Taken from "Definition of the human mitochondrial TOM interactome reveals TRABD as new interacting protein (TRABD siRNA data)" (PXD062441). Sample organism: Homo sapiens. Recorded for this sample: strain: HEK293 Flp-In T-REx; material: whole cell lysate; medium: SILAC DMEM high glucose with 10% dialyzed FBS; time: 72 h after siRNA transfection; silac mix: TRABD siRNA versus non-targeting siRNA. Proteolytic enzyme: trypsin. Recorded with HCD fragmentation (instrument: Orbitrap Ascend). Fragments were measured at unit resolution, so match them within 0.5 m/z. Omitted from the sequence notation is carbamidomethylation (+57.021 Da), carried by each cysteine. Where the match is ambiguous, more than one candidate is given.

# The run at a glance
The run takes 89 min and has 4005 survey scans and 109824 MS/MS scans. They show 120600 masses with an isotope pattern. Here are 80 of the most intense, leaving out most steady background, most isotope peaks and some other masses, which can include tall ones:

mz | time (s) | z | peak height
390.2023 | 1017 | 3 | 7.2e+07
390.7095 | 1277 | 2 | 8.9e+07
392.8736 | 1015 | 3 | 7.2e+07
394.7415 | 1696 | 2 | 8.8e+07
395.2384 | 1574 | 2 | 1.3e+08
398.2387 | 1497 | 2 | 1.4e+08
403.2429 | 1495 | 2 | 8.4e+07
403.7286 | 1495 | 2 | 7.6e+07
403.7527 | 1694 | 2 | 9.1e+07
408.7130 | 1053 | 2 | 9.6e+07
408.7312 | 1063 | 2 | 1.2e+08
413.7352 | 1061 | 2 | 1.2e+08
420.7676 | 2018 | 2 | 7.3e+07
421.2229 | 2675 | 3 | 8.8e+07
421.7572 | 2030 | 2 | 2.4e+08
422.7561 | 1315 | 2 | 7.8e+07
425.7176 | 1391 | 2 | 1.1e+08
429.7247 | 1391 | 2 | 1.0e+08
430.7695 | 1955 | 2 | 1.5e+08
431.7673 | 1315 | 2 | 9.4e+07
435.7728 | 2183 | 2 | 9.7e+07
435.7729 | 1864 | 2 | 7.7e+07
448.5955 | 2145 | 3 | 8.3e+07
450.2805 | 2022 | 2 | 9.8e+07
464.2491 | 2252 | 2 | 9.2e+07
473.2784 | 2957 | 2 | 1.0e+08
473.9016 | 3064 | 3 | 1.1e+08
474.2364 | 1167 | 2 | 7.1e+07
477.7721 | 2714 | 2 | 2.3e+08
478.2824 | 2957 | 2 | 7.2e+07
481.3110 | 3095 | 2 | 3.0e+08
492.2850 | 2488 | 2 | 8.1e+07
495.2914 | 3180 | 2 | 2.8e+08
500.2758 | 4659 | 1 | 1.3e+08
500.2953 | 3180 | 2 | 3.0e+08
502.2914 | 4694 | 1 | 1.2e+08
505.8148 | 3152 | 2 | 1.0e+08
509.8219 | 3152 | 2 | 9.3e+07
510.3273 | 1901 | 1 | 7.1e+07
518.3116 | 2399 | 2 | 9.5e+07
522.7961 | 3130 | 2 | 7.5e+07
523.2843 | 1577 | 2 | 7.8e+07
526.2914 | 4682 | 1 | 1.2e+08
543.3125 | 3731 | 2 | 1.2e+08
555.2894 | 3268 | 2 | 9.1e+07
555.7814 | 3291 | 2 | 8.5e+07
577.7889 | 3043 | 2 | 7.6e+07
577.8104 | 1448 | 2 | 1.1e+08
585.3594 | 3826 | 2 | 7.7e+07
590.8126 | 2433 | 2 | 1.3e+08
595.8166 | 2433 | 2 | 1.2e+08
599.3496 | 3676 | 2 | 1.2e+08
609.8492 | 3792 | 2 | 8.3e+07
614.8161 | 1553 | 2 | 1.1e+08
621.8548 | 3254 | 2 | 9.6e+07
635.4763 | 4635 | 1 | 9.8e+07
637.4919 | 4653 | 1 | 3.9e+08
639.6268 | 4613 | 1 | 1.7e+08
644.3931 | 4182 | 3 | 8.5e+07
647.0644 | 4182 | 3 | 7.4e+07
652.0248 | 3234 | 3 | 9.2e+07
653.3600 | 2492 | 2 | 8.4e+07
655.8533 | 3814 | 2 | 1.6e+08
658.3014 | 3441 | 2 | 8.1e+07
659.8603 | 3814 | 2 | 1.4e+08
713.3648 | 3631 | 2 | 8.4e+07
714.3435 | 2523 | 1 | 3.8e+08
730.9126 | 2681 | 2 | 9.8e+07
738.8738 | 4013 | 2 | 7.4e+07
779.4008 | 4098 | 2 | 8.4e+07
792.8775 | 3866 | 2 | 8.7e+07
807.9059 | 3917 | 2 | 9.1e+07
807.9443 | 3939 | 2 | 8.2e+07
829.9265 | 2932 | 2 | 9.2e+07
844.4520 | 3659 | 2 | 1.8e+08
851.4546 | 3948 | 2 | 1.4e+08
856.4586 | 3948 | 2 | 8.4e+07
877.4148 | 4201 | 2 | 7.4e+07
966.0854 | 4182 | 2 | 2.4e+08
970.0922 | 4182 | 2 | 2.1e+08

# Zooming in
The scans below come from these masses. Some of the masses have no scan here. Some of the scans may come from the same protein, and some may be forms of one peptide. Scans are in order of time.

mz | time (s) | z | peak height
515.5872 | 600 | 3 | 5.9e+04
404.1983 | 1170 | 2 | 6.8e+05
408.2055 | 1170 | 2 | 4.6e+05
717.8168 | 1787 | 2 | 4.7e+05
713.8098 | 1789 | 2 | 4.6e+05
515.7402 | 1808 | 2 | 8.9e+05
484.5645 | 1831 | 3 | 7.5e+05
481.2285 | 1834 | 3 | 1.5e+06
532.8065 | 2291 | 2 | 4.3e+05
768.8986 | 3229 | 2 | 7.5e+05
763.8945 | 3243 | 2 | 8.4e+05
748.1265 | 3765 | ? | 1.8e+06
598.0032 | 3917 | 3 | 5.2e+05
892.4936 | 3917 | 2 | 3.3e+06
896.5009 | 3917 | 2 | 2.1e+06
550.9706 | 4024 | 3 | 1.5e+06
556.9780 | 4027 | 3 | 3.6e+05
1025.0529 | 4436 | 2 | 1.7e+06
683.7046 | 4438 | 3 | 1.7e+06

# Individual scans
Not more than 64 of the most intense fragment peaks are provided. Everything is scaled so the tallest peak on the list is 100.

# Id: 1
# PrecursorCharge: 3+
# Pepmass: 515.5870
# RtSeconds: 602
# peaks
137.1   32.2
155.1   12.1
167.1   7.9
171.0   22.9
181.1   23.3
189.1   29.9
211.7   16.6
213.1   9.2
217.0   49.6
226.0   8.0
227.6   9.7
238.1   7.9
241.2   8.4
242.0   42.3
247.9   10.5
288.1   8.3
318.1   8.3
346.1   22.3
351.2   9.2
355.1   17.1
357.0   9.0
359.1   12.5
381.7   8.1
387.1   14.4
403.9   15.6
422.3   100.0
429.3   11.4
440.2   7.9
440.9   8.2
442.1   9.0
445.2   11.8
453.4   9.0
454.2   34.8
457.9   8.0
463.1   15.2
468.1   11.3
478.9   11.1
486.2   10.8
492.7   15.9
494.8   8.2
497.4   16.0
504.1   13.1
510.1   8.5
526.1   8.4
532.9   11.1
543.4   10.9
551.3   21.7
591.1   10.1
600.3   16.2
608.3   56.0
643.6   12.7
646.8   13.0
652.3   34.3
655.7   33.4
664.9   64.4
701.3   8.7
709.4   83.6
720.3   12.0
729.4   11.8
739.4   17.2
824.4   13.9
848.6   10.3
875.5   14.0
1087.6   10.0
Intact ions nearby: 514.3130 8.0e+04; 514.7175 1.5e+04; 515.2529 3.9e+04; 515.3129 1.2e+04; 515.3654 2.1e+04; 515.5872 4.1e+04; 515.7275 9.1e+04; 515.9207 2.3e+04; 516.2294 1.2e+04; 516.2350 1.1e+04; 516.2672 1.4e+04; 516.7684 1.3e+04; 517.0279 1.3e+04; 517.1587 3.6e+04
Peptide: SEENTK(+8.01)EEK(+8.01)PDSK(+8.01)
Chance of being right: 0.99
From: Hsc70-interacting protein (ST13, P50502) (or a close relative)
Marked peaks: y1-H2O = 137.1; y1 = 155.1; a2 = 189.1; b2 = 217.0; y2 = 242.0; a3 = 318.1; b3 = 346.1; b4-H2O = 442.1; y4 = 454.2; y8²⁺ = 492.7; y9²⁺ = 543.4; y10²⁺ = 600.3; b11²⁺ = 652.3; y11²⁺ = 664.9; y12²⁺ = 729.4; y7 = 848.6

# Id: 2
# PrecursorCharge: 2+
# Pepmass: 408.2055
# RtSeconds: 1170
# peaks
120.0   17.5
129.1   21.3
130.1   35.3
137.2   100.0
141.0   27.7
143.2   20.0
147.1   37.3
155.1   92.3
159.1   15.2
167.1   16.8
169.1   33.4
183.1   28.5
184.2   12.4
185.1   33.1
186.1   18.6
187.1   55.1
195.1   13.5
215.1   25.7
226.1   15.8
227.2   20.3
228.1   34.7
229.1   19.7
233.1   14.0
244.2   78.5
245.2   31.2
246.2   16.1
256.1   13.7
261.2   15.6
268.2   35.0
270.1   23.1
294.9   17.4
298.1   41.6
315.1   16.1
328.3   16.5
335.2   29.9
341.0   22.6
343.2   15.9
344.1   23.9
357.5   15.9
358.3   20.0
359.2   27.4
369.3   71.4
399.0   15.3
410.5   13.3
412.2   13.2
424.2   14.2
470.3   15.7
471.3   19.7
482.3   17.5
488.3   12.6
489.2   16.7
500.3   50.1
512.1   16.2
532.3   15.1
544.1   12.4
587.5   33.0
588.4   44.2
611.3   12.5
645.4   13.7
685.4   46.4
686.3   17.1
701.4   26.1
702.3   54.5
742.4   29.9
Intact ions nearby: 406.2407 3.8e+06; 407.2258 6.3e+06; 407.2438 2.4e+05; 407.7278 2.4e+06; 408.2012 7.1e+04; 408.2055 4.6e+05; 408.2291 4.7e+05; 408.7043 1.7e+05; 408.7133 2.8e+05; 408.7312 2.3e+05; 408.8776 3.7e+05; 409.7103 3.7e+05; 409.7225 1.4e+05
Peptide: EGEMTLK(+8.01)
Chance of being right: 0.99
From: Proteasome subunit alpha type-4 (PSMA4, P25789)
Marked peaks: y1-H2O = 137.2; y1 = 155.1; a2 = 159.1; b2-H2O = 169.1; b2 = 187.1; y2 = 268.2; b3-H2O = 298.1; y5²⁺ = 315.1; y3 = 369.3; y4-H2O = 482.3; y4 = 500.3; y5-H2O = 611.3; y6 = 686.3

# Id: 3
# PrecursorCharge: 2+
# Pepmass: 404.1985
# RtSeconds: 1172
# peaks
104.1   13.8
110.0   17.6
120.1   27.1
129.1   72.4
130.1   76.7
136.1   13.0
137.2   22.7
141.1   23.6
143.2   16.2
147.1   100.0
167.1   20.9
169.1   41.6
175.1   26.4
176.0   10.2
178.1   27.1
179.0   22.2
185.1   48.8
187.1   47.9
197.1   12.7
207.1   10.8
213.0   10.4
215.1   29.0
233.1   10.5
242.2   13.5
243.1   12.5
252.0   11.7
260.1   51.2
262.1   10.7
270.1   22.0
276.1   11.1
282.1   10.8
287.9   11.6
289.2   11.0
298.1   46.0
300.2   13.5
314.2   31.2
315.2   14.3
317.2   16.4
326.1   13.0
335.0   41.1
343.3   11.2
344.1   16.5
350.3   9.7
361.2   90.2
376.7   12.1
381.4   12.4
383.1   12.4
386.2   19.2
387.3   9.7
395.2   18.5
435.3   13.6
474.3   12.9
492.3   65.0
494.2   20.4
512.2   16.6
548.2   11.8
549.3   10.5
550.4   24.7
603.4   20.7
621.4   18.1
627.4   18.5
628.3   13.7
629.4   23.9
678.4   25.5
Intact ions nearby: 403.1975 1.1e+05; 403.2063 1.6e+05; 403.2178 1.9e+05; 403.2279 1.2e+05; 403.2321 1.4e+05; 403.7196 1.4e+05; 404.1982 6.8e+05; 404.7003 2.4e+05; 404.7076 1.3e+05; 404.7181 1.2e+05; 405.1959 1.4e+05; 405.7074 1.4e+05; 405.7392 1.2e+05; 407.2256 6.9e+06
Against scan 2, this peptide measures about 8.01 Da lighter. Recurring here: that scan's b2. Shifted by that mass: that scan's y1 to 147.1, y2 to 260.1, y3 to 361.2, y4 to 492.3, y6 to 678.4.
Peptide: EGEMTLK
Chance of being right: 0.99
From: Proteasome subunit alpha type-4 (PSMA4, P25789)
Marked peaks: imm M = 104.1; y1-H2O = 129.1; y1-NH3 = 130.1; y1 = 147.1; b2-H2O = 169.1; b2 = 187.1; y2-H2O = 242.2; y2 = 260.1; b3-H2O = 298.1; y3 = 361.2; precursor-H2O²⁺ = 395.2; y4-H2O = 474.3; y4 = 492.3; b5 = 548.2; y5-H2O = 603.4; y5 = 621.4; y6 = 678.4

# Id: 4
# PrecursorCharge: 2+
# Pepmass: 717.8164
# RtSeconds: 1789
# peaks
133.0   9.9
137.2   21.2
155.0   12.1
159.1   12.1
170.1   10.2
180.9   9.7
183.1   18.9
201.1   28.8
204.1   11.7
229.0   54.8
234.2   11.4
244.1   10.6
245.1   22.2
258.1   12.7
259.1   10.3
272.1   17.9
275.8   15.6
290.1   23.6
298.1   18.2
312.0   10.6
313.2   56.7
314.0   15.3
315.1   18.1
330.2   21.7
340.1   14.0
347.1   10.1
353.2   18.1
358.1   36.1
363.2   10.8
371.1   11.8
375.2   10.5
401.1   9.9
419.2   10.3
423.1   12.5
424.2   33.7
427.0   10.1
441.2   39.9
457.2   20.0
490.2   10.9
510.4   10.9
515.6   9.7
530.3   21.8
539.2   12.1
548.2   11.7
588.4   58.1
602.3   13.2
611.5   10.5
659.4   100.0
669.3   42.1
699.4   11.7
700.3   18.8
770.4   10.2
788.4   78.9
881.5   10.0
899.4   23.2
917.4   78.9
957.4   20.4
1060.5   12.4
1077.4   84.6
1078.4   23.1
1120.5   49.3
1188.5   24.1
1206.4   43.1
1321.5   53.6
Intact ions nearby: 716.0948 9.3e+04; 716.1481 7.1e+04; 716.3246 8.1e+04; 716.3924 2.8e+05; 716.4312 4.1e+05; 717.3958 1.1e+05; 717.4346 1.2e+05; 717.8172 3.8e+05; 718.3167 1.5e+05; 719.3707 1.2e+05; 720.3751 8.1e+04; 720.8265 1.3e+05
Peptide: LDECEEAFQGTK(+8.01)
Chance of being right: 0.99
From: Proteasome activator complex subunit 3 (PSME3, P61289)
Marked peaks: y1 = 155.0; a2 = 201.1; b2 = 229.0; y3 = 313.2; y6²⁺ or a3 = 330.2; b3-H2O = 340.1; b3 = 358.1; y4-NH3 = 424.2; y4 = 441.2; a4 = 490.2; y9²⁺ = 539.2; y5 = 588.4; y6 = 659.4; y7-H2O = 770.4; y7 = 788.4; y8-H2O = 899.4; y8 = 917.4; y9 = 1077.4; y9 M+1 = 1078.4; y10 = 1206.4; y11 = 1321.5

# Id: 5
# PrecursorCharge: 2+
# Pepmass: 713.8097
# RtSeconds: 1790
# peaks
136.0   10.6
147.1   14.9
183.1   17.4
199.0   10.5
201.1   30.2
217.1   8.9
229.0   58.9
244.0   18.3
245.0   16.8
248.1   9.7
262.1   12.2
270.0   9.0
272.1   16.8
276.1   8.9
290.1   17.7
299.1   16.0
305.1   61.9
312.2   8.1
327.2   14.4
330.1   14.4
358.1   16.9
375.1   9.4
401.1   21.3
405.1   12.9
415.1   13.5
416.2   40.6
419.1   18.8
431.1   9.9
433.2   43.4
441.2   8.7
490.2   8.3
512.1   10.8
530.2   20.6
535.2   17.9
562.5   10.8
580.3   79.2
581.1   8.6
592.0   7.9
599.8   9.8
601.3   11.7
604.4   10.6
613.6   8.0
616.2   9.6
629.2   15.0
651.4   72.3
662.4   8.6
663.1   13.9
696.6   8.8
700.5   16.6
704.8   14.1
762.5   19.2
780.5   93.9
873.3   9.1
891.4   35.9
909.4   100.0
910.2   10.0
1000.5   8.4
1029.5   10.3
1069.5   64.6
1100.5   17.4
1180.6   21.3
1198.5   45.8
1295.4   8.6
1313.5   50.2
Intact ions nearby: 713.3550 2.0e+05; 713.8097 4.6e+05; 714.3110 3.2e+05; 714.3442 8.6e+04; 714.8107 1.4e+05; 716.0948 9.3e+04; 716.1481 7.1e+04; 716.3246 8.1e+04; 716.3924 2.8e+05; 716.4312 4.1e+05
Against scan 4, this peptide measures about 8.01 Da lighter. The peaks in common include scan 4's b2 and b3. Moved by the same mass: scan 4's y1 to 147.1, y3 to 305.1, y4 to 433.2, y5 to 580.3, y6 to 651.4.
Peptide: LDECEEAFQGTK
Chance of being right: 0.99
From: Proteasome activator complex subunit 3 (PSME3, P61289)
Marked peaks: y1 = 147.1; a2 = 201.1; b2 = 229.0; y2 = 248.1; y3 = 305.1; a3 = 330.1; b3 = 358.1; y4-NH3 = 416.2; y4 = 433.2; a4 = 490.2; y9²⁺ = 535.2; y5 = 580.3; y10²⁺ = 599.8; b5-H2O = 629.2; y6 = 651.4; precursor-H2O²⁺ = 704.8; y7 = 780.5; y8 = 909.4; y9 = 1069.5; y10 = 1198.5; y11 = 1313.5

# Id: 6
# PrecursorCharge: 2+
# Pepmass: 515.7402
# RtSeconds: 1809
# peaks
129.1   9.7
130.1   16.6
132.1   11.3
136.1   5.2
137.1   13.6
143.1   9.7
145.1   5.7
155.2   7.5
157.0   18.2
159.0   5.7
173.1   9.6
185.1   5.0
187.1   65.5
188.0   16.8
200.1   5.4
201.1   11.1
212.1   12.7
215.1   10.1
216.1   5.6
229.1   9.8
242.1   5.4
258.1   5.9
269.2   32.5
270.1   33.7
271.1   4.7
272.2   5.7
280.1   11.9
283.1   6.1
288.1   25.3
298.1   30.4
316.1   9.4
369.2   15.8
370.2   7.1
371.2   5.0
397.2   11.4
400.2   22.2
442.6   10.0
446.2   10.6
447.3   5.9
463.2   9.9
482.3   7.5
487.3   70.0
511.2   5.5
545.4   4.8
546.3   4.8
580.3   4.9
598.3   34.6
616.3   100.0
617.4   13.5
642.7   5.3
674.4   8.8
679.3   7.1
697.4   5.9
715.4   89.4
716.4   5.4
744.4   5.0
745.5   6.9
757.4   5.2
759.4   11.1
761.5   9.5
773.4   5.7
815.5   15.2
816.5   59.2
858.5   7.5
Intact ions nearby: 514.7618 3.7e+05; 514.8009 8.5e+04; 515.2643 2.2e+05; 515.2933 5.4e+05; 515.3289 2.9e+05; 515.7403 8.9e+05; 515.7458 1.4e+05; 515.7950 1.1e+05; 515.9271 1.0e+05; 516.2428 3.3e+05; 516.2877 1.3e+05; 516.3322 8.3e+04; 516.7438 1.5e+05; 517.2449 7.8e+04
Peptide: EWVESMGGK(+8.01)
Chance of being right: 0.99
From: Hsc70-interacting protein (ST13, P50502) (or a close relative)
Marked peaks: y1-H2O = 137.1; y1 = 155.2; imm W = 159.0; y4²⁺ = 201.1; y2 = 212.1; y3 = 269.2; a2 = 288.1; b2-H2O = 298.1; b2 = 316.1; b3-H2O = 397.2; y4 = 400.2; y5 = 487.3; y6 = 616.3; y6 M+1 = 617.4; y7-H2O = 697.4; y7 = 715.4; y7 M+1 = 716.4; b6-H2O = 744.4

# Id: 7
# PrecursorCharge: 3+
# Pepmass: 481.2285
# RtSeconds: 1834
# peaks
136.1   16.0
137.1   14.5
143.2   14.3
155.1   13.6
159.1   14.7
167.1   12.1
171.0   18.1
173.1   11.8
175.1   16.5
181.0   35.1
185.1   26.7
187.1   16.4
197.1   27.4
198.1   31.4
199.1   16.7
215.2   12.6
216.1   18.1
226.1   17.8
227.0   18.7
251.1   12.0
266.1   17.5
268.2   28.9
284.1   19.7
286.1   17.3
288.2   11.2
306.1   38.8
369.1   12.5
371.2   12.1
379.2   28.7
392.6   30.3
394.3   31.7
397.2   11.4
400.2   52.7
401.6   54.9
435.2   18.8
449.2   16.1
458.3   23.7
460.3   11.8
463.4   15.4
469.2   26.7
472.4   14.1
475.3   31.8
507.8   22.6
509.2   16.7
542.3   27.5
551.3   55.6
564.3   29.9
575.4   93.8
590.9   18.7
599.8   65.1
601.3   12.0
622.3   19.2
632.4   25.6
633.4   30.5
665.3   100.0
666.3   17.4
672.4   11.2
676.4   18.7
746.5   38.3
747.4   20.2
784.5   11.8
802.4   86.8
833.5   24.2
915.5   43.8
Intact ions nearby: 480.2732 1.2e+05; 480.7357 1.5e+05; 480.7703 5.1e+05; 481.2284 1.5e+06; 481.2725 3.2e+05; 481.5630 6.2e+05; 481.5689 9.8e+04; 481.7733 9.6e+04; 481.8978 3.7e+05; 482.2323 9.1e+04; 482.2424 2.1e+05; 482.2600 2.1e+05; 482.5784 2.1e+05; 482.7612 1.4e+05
Peptide: QDPSVLHTEEMR
Chance of being right: 0.99
From: Hsc70-interacting protein (ST13, P50502) (or a close relative)
Marked peaks: y1 = 175.1; a2 = 216.1; y2-H2O = 288.2; y2 = 306.1; y10³⁺ or a4 = 400.2; y6²⁺ = 401.6; y3 = 435.2; y7²⁺ = 458.3; precursor-H2O³⁺ = 475.3; y8²⁺ = 507.8; b5-H2O = 509.2; y9²⁺ = 551.3; y4 = 564.3; y10²⁺ = 599.8; b6-H2O = 622.3; y5 = 665.3; y5 M+1 = 666.3; y6 = 802.4; y7 = 915.5

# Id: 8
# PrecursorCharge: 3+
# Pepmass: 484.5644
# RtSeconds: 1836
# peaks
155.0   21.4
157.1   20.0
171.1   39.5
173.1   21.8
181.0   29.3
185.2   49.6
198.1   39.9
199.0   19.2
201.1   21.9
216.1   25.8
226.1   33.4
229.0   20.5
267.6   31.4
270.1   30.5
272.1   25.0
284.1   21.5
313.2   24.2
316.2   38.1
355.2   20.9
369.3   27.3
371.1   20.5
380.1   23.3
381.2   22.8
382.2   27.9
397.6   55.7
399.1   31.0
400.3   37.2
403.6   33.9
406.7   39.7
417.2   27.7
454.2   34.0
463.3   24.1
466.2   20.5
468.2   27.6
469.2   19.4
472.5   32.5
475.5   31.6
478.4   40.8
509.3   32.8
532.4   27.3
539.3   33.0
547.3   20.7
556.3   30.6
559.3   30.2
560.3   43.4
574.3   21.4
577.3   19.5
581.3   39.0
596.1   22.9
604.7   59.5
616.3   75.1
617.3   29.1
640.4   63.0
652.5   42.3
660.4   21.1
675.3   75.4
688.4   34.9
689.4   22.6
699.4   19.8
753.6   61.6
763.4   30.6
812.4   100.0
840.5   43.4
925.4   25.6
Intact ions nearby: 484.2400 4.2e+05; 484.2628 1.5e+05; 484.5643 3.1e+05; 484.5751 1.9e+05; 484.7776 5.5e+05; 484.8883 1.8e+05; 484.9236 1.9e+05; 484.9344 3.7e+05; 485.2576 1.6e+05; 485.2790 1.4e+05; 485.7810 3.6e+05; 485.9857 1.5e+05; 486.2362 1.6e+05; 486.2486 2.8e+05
Against scan 7, this peptide measures about 10.01 Da heavier. Shifted by that mass: that scan's y1 to 185.2, y2 to 316.2, y4 to 574.3, y5 to 675.3, y6 to 812.4.
Peptide: QDPSVLHTEEMR(+10.01)
Chance of being right: 0.99
From: Hsc70-interacting protein (ST13, P50502) (or a close relative)
Marked peaks: y1 = 185.2; a2 = 216.1; b2-H2O = 226.1; a3 = 313.2; y2 = 316.2; y10³⁺ = 403.6; y6²⁺ = 406.7; y7²⁺ = 463.3; y9-H2O²⁺ = 547.3; y9²⁺ = 556.3; y4 = 574.3; y10²⁺ = 604.7; b6 = 640.4; y5 = 675.3; y6 = 812.4; y7 = 925.4

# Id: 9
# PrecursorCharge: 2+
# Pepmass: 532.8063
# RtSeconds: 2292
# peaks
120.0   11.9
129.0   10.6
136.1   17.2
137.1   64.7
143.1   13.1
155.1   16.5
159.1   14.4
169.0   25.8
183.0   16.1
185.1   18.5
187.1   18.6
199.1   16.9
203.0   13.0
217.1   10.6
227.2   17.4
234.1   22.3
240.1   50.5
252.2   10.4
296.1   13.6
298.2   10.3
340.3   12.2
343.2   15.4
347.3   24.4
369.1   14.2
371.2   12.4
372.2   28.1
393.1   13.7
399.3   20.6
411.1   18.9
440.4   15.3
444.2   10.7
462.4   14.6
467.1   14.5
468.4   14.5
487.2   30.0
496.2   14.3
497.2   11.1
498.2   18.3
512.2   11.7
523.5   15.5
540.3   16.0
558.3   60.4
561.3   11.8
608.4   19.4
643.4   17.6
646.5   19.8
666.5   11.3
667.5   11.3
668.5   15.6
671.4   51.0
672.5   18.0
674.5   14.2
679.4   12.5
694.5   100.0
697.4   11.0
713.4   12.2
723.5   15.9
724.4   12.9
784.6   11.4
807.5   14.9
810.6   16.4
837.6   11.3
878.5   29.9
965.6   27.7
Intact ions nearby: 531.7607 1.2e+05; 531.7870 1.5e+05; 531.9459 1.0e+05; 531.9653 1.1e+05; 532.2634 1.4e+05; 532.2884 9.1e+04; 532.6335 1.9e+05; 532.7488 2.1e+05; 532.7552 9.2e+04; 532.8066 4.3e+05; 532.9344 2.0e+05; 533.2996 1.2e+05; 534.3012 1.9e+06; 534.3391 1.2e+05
Peptide: VSALPVVDEK(+8.01)
Chance of being right: 0.99
From: 5'-AMP-activated protein kinase subunit gamma-1 (PRKAG1, P54619)
Marked peaks: y1-H2O = 137.1; y1 = 155.1; a2 = 159.1; b2 = 187.1; b3-H2O = 240.1; a4 = 343.2; b4 = 371.2; y3 = 399.3; b5 = 468.4; y4 = 498.2; b7 = 666.5; y6 = 694.5; y7 = 807.5; y8 = 878.5; y9 = 965.6

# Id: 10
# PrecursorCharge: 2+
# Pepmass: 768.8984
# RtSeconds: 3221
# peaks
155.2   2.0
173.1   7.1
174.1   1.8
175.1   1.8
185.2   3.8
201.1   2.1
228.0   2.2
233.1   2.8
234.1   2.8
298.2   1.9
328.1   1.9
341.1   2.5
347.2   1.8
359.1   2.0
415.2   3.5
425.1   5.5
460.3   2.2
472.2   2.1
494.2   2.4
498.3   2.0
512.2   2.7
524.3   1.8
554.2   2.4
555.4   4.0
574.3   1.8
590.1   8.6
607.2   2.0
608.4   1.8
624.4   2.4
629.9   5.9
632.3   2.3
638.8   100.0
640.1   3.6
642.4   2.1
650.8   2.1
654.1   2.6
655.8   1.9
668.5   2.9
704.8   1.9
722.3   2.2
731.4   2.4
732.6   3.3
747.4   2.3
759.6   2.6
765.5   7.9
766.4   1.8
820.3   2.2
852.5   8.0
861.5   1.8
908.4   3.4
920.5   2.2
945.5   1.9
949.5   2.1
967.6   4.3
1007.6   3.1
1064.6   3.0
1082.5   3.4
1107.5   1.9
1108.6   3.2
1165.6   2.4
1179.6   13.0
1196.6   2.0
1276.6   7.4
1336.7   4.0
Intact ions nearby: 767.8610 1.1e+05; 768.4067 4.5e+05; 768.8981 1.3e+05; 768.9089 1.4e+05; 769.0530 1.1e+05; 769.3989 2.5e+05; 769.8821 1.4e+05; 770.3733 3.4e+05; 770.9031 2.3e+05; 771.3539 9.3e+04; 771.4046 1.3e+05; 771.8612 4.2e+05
Peptide: LFPPDDSPLPVSSR(+10.01)
Chance of being right: 0.99
From: Serine/arginine-rich splicing factor 11 (SRSF11, Q05519)
Marked peaks: y1 = 185.2; a2 = 233.1; y5 = 555.4; y11²⁺ = 590.1; y12²⁺ = 638.8; y6 = 668.5; y7-H2O = 747.4; y7 = 765.5; y7 M+1 = 766.4; y8 = 852.5; y9-H2O = 949.5; y9 = 967.6; y10-H2O = 1064.6; y10 = 1082.5; y11 = 1179.6; y12 = 1276.6

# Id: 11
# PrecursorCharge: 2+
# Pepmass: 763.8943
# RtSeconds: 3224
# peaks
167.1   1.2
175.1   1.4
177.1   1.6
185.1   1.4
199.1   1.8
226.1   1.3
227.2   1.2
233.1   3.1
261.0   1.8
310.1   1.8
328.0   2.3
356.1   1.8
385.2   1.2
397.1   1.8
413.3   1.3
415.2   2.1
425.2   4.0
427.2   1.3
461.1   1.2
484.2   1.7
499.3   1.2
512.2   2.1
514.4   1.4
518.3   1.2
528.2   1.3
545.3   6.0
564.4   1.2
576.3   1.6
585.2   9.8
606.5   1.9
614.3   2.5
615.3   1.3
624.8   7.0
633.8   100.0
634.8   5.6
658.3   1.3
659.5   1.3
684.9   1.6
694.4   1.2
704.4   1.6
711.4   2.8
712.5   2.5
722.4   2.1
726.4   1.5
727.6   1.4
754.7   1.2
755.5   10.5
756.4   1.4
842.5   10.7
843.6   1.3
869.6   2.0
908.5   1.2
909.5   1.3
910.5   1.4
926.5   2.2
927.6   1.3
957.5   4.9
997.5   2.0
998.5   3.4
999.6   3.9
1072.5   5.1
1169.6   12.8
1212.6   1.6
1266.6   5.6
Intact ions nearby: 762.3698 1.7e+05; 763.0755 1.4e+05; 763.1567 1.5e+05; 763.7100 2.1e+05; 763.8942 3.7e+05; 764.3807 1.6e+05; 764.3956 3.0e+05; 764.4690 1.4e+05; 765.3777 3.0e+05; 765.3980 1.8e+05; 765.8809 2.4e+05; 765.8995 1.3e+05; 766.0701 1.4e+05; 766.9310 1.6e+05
Compared with scan 10, this peptide measures about 10.01 Da lighter. Shifted by that mass: that scan's y5 to 545.3, y7 to 755.5, y8 to 842.5, y9 to 957.5, y10 to 1072.5.
Peptide: LFPPDDSPLPVSSR
Chance of being right: 0.99
From: Serine/arginine-rich splicing factor 11 (SRSF11, Q05519)
Marked peaks: a2 = 233.1; y5 = 545.3; y11²⁺ = 585.2; y12-H2O²⁺ = 624.8; y12²⁺ = 633.8; y7 = 755.5; y7 M+1 = 756.4; y8 = 842.5; y8 M+1 = 843.6; y9 = 957.5; y10 = 1072.5; y11 = 1169.6; y12 = 1266.6

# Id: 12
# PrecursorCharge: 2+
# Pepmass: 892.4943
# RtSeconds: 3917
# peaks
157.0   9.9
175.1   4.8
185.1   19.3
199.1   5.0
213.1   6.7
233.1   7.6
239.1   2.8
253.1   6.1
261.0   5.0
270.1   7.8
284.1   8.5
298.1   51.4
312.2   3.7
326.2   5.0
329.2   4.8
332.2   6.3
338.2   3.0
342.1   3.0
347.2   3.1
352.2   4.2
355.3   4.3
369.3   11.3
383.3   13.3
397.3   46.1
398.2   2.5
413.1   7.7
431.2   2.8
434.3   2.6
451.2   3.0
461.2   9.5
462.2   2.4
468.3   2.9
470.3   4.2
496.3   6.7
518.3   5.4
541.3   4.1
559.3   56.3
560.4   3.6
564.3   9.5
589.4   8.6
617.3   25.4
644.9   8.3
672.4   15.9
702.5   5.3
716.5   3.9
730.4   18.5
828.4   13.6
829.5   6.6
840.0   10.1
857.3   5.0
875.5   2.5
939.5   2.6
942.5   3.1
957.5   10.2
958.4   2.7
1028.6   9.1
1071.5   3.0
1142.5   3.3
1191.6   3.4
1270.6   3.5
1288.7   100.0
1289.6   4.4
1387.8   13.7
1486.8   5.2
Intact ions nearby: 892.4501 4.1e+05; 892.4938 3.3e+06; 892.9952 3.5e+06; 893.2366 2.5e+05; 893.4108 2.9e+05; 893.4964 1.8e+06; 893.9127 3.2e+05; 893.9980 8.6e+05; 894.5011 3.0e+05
Peptide: ALIVVPYAEGVIPDEAK
Chance of being right: 0.99
From: Serine/arginine-rich splicing factor 11 (SRSF11, Q05519)
Marked peaks: a2 = 157.0; b2 = 185.1; a3 = 270.1; b3 = 298.1; y3-H2O = 329.2; y3 = 347.2; a4 = 369.3; b4 = 397.3; b4 M+1 = 398.2; y4 = 462.2; a5 = 468.3; b5 = 496.3; y5-H2O = 541.3; y5 = 559.3; y5 M+1 = 560.4; y12²⁺ = 644.9; y6 = 672.4; y8 = 828.4; y8 M+1 = 829.5; y9-H2O = 939.5; y9 = 957.5; y9 M+1 = 958.4; y10 = 1028.6; y11 = 1191.6; y12-H2O = 1270.6; y12 = 1288.7; y12 M+1 = 1289.6; y13 = 1387.8; y14 = 1486.8

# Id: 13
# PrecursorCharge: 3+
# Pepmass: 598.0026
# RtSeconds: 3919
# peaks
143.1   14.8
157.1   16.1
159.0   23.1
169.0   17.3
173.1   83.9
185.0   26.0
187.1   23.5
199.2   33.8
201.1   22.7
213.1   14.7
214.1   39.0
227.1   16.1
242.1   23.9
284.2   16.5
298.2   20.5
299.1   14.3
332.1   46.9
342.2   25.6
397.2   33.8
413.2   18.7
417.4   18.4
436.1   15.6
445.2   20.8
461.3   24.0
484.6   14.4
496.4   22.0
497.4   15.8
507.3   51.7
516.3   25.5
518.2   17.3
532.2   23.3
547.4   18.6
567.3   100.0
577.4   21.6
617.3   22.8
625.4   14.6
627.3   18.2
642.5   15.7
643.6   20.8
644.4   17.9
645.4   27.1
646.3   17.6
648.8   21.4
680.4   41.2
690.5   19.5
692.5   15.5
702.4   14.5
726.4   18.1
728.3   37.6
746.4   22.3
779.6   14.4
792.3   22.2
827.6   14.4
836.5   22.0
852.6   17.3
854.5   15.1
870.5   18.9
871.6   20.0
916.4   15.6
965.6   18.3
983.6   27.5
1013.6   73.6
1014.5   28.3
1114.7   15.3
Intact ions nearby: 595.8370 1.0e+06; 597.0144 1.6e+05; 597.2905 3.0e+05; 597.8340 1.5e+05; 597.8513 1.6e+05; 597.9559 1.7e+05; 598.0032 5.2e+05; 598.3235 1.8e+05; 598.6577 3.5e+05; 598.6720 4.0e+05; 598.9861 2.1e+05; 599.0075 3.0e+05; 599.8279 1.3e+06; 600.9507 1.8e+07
Relative to scan 12, this peptide measures about 8.01 Da heavier. The peaks in common include scan 12's b2, b3, b4 and b5. Moved by the same mass, divided by the ion's charge: that scan's y5 to 567.3, y6 to 680.4, y8 to 836.5, y9 to 965.6, y12²⁺ to 648.8.
Peptide: ALIVVPYAEGVIPDEAK(+8.01)
Chance of being right: 0.99
From: Serine/arginine-rich splicing factor 11 (SRSF11, Q05519)
Marked peaks: a2 = 157.1; b2 = 185.0; b4²⁺ = 199.2; y5²⁺ = 284.2; b3 = 298.2; b4 = 397.2; b5 = 496.4; b10²⁺ = 507.3; y5 = 567.3; y12²⁺ = 648.8; y6 = 680.4; y7 = 779.6; b8 = 827.6; y8 = 836.5; y9 = 965.6; b10 = 1013.6; b10 M+1 = 1014.5

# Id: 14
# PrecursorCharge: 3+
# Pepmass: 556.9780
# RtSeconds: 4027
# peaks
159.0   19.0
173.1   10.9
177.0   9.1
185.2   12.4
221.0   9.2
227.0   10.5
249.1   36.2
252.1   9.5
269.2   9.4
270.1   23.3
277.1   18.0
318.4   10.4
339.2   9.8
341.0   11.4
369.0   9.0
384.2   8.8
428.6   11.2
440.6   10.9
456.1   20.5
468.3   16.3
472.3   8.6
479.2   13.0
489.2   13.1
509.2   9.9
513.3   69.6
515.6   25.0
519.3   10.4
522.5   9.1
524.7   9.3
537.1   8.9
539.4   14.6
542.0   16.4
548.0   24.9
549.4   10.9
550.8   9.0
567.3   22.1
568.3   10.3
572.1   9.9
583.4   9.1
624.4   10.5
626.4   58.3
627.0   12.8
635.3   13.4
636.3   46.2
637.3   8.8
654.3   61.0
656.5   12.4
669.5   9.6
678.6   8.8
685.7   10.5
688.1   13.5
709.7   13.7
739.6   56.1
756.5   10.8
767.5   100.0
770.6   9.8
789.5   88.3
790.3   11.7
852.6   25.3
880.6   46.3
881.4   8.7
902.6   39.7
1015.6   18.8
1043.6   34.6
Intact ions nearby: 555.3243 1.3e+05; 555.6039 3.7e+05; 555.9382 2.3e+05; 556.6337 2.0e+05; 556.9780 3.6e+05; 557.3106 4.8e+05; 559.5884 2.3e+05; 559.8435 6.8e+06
Peptide: R(+10.01)PFGVSLLYIGWDK(+8.01)
Chance of being right: 0.99
From: Proteasome subunit alpha type-4 (PSMA4, P25789)
Marked peaks: imm W = 159.0; y2 = 270.1; b7²⁺ = 384.2; y3 = 456.1; b4 = 468.3; y4 = 513.3; b9²⁺ = 522.5; a5 = 539.4; b5 = 567.3; b5 M+1 = 568.3; y5 = 626.4; b6-H2O = 636.3; b6-H2O M+1 = 637.3; b6 = 654.3; b7 = 767.5; y6 = 789.5; y6 M+1 = 790.3; b8 = 880.6; b8 M+1 = 881.4; y7 = 902.6; y8 = 1015.6; b9 = 1043.6

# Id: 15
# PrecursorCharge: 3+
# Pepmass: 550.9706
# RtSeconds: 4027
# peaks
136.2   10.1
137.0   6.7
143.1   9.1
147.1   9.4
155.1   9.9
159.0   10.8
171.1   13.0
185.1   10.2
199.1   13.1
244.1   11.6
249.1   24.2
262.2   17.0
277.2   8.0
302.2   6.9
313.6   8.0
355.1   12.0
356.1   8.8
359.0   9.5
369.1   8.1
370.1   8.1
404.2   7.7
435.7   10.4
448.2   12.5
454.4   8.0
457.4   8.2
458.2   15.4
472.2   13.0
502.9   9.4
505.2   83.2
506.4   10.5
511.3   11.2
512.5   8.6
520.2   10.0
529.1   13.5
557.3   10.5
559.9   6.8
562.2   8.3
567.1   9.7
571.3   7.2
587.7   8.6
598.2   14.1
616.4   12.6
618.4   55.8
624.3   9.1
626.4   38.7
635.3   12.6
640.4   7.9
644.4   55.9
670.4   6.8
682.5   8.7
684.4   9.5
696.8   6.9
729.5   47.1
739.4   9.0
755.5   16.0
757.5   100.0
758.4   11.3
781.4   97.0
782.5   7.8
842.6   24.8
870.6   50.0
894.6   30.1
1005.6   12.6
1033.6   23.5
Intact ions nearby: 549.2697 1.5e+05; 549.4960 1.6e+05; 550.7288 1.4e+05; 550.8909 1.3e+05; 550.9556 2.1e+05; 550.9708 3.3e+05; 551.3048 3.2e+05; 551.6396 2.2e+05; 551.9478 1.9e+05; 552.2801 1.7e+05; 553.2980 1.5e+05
Peptide: RPFGVSLLYIGWDK
Chance of being right: 0.99
From: Proteasome subunit alpha type-4 (PSMA4, P25789)
Marked peaks: imm Y = 136.2; y1 = 147.1; imm W = 159.0; y2 = 262.2; b8²⁺ = 435.7; y3 = 448.2; b4 = 458.2; y4 = 505.2; y4 M+1 = 506.4; b5 = 557.3; a6 = 616.4; y5 = 618.4; b6 = 644.4; b7 = 757.5; b7 M+1 = 758.4; y6 = 781.4; y6 M+1 = 782.5; b8 = 870.6; y7 = 894.6; b9 = 1033.6

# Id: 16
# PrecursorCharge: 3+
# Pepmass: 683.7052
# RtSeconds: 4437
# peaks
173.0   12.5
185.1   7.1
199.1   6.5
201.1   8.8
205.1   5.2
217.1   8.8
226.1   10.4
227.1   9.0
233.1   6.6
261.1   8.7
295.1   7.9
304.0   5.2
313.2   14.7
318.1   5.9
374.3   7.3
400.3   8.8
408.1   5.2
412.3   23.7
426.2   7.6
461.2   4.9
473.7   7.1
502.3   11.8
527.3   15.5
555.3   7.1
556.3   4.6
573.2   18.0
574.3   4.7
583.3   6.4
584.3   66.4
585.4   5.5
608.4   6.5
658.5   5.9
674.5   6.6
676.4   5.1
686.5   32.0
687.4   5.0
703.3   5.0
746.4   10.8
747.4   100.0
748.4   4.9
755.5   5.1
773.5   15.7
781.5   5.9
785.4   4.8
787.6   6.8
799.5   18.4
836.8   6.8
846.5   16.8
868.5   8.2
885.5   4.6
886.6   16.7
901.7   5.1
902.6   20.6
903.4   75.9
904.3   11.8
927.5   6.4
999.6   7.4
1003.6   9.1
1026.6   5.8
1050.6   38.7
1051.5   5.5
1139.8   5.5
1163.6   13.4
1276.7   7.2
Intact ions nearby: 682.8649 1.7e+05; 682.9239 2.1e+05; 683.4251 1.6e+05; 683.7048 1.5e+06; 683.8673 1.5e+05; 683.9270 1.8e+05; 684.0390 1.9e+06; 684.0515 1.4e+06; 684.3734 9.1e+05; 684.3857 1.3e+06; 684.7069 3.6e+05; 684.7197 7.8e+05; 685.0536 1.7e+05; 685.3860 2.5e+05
Peptide: VTPQSLFILFGVYGDVQR(+10.01)
Chance of being right: 0.99
From: Polypyrimidine tract-binding protein 1 (PTBP1, P26599)
Marked peaks: y1 = 185.1; b2 = 201.1; y2-H2O = 295.1; y2 = 313.2; y6²⁺ = 374.3; y3 = 412.3; b4 = 426.2; y4 = 527.3; y5 = 584.3; y5 M+1 = 585.4; b6-H2O = 608.4; y6 = 747.4; y6 M+1 = 748.4; b7-H2O = 755.5; b7 = 773.5; y7 = 846.5; b8-H2O = 868.5; y8-H2O = 885.5; b8 = 886.6; y8 = 903.4; y8 M+1 = 904.3; b9 = 999.6; y9 = 1050.6; y9 M+1 = 1051.5; y10 = 1163.6; y11 = 1276.7

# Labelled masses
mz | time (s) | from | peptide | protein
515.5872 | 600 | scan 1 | SEENTK(+8.01)EEK(+8.01)PDSK(+8.01) | ST13 (or a close relative)
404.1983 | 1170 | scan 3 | EGEMTLK | PSMA4
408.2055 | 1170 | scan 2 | EGEMTLK(+8.01) | PSMA4
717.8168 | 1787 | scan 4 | LDECEEAFQGTK(+8.01) | PSME3
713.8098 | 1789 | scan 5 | LDECEEAFQGTK | PSME3
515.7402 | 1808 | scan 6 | EWVESMGGK(+8.01) | ST13 (or a close relative)
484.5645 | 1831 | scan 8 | QDPSVLHTEEMR(+10.01) | ST13 (or a close relative)
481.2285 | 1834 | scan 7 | QDPSVLHTEEMR | ST13 (or a close relative)
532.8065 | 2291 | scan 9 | VSALPVVDEK(+8.01) | PRKAG1
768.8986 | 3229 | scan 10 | LFPPDDSPLPVSSR(+10.01) | SRSF11
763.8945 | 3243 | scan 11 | LFPPDDSPLPVSSR | SRSF11
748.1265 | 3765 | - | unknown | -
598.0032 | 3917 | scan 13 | ALIVVPYAEGVIPDEAK(+8.01) | SRSF11
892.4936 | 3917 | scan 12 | ALIVVPYAEGVIPDEAK | SRSF11
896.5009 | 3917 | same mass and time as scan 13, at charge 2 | ALIVVPYAEGVIPDEAK(+8.01) | SRSF11
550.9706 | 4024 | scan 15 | RPFGVSLLYIGWDK | PSMA4
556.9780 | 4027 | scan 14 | R(+10.01)PFGVSLLYIGWDK(+8.01) | PSMA4
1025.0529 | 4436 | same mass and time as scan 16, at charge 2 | VTPQSLFILFGVYGDVQR(+10.01) | PTBP1
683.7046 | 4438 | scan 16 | VTPQSLFILFGVYGDVQR(+10.01) | PTBP1

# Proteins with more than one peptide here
- Scans 1, 6, 7 and 8: 3 peptides of Hsc70-interacting protein (ST13, P50502). These scans cover residues 18-29, 33-41 and 51-63 of its 369 residues. Each could also come from a close relative.
- Scans 2, 3, 14 and 15: 2 peptides of Proteasome subunit alpha type-4 (PSMA4, P25789). These scans cover residues 128-141 and 181-187 of its 261 residues.
- Scans 10, 11, 12 and 13: 2 peptides of Serine/arginine-rich splicing factor 11 (SRSF11, Q05519). These scans cover residues 64-77 and 104-120 of its 484 residues.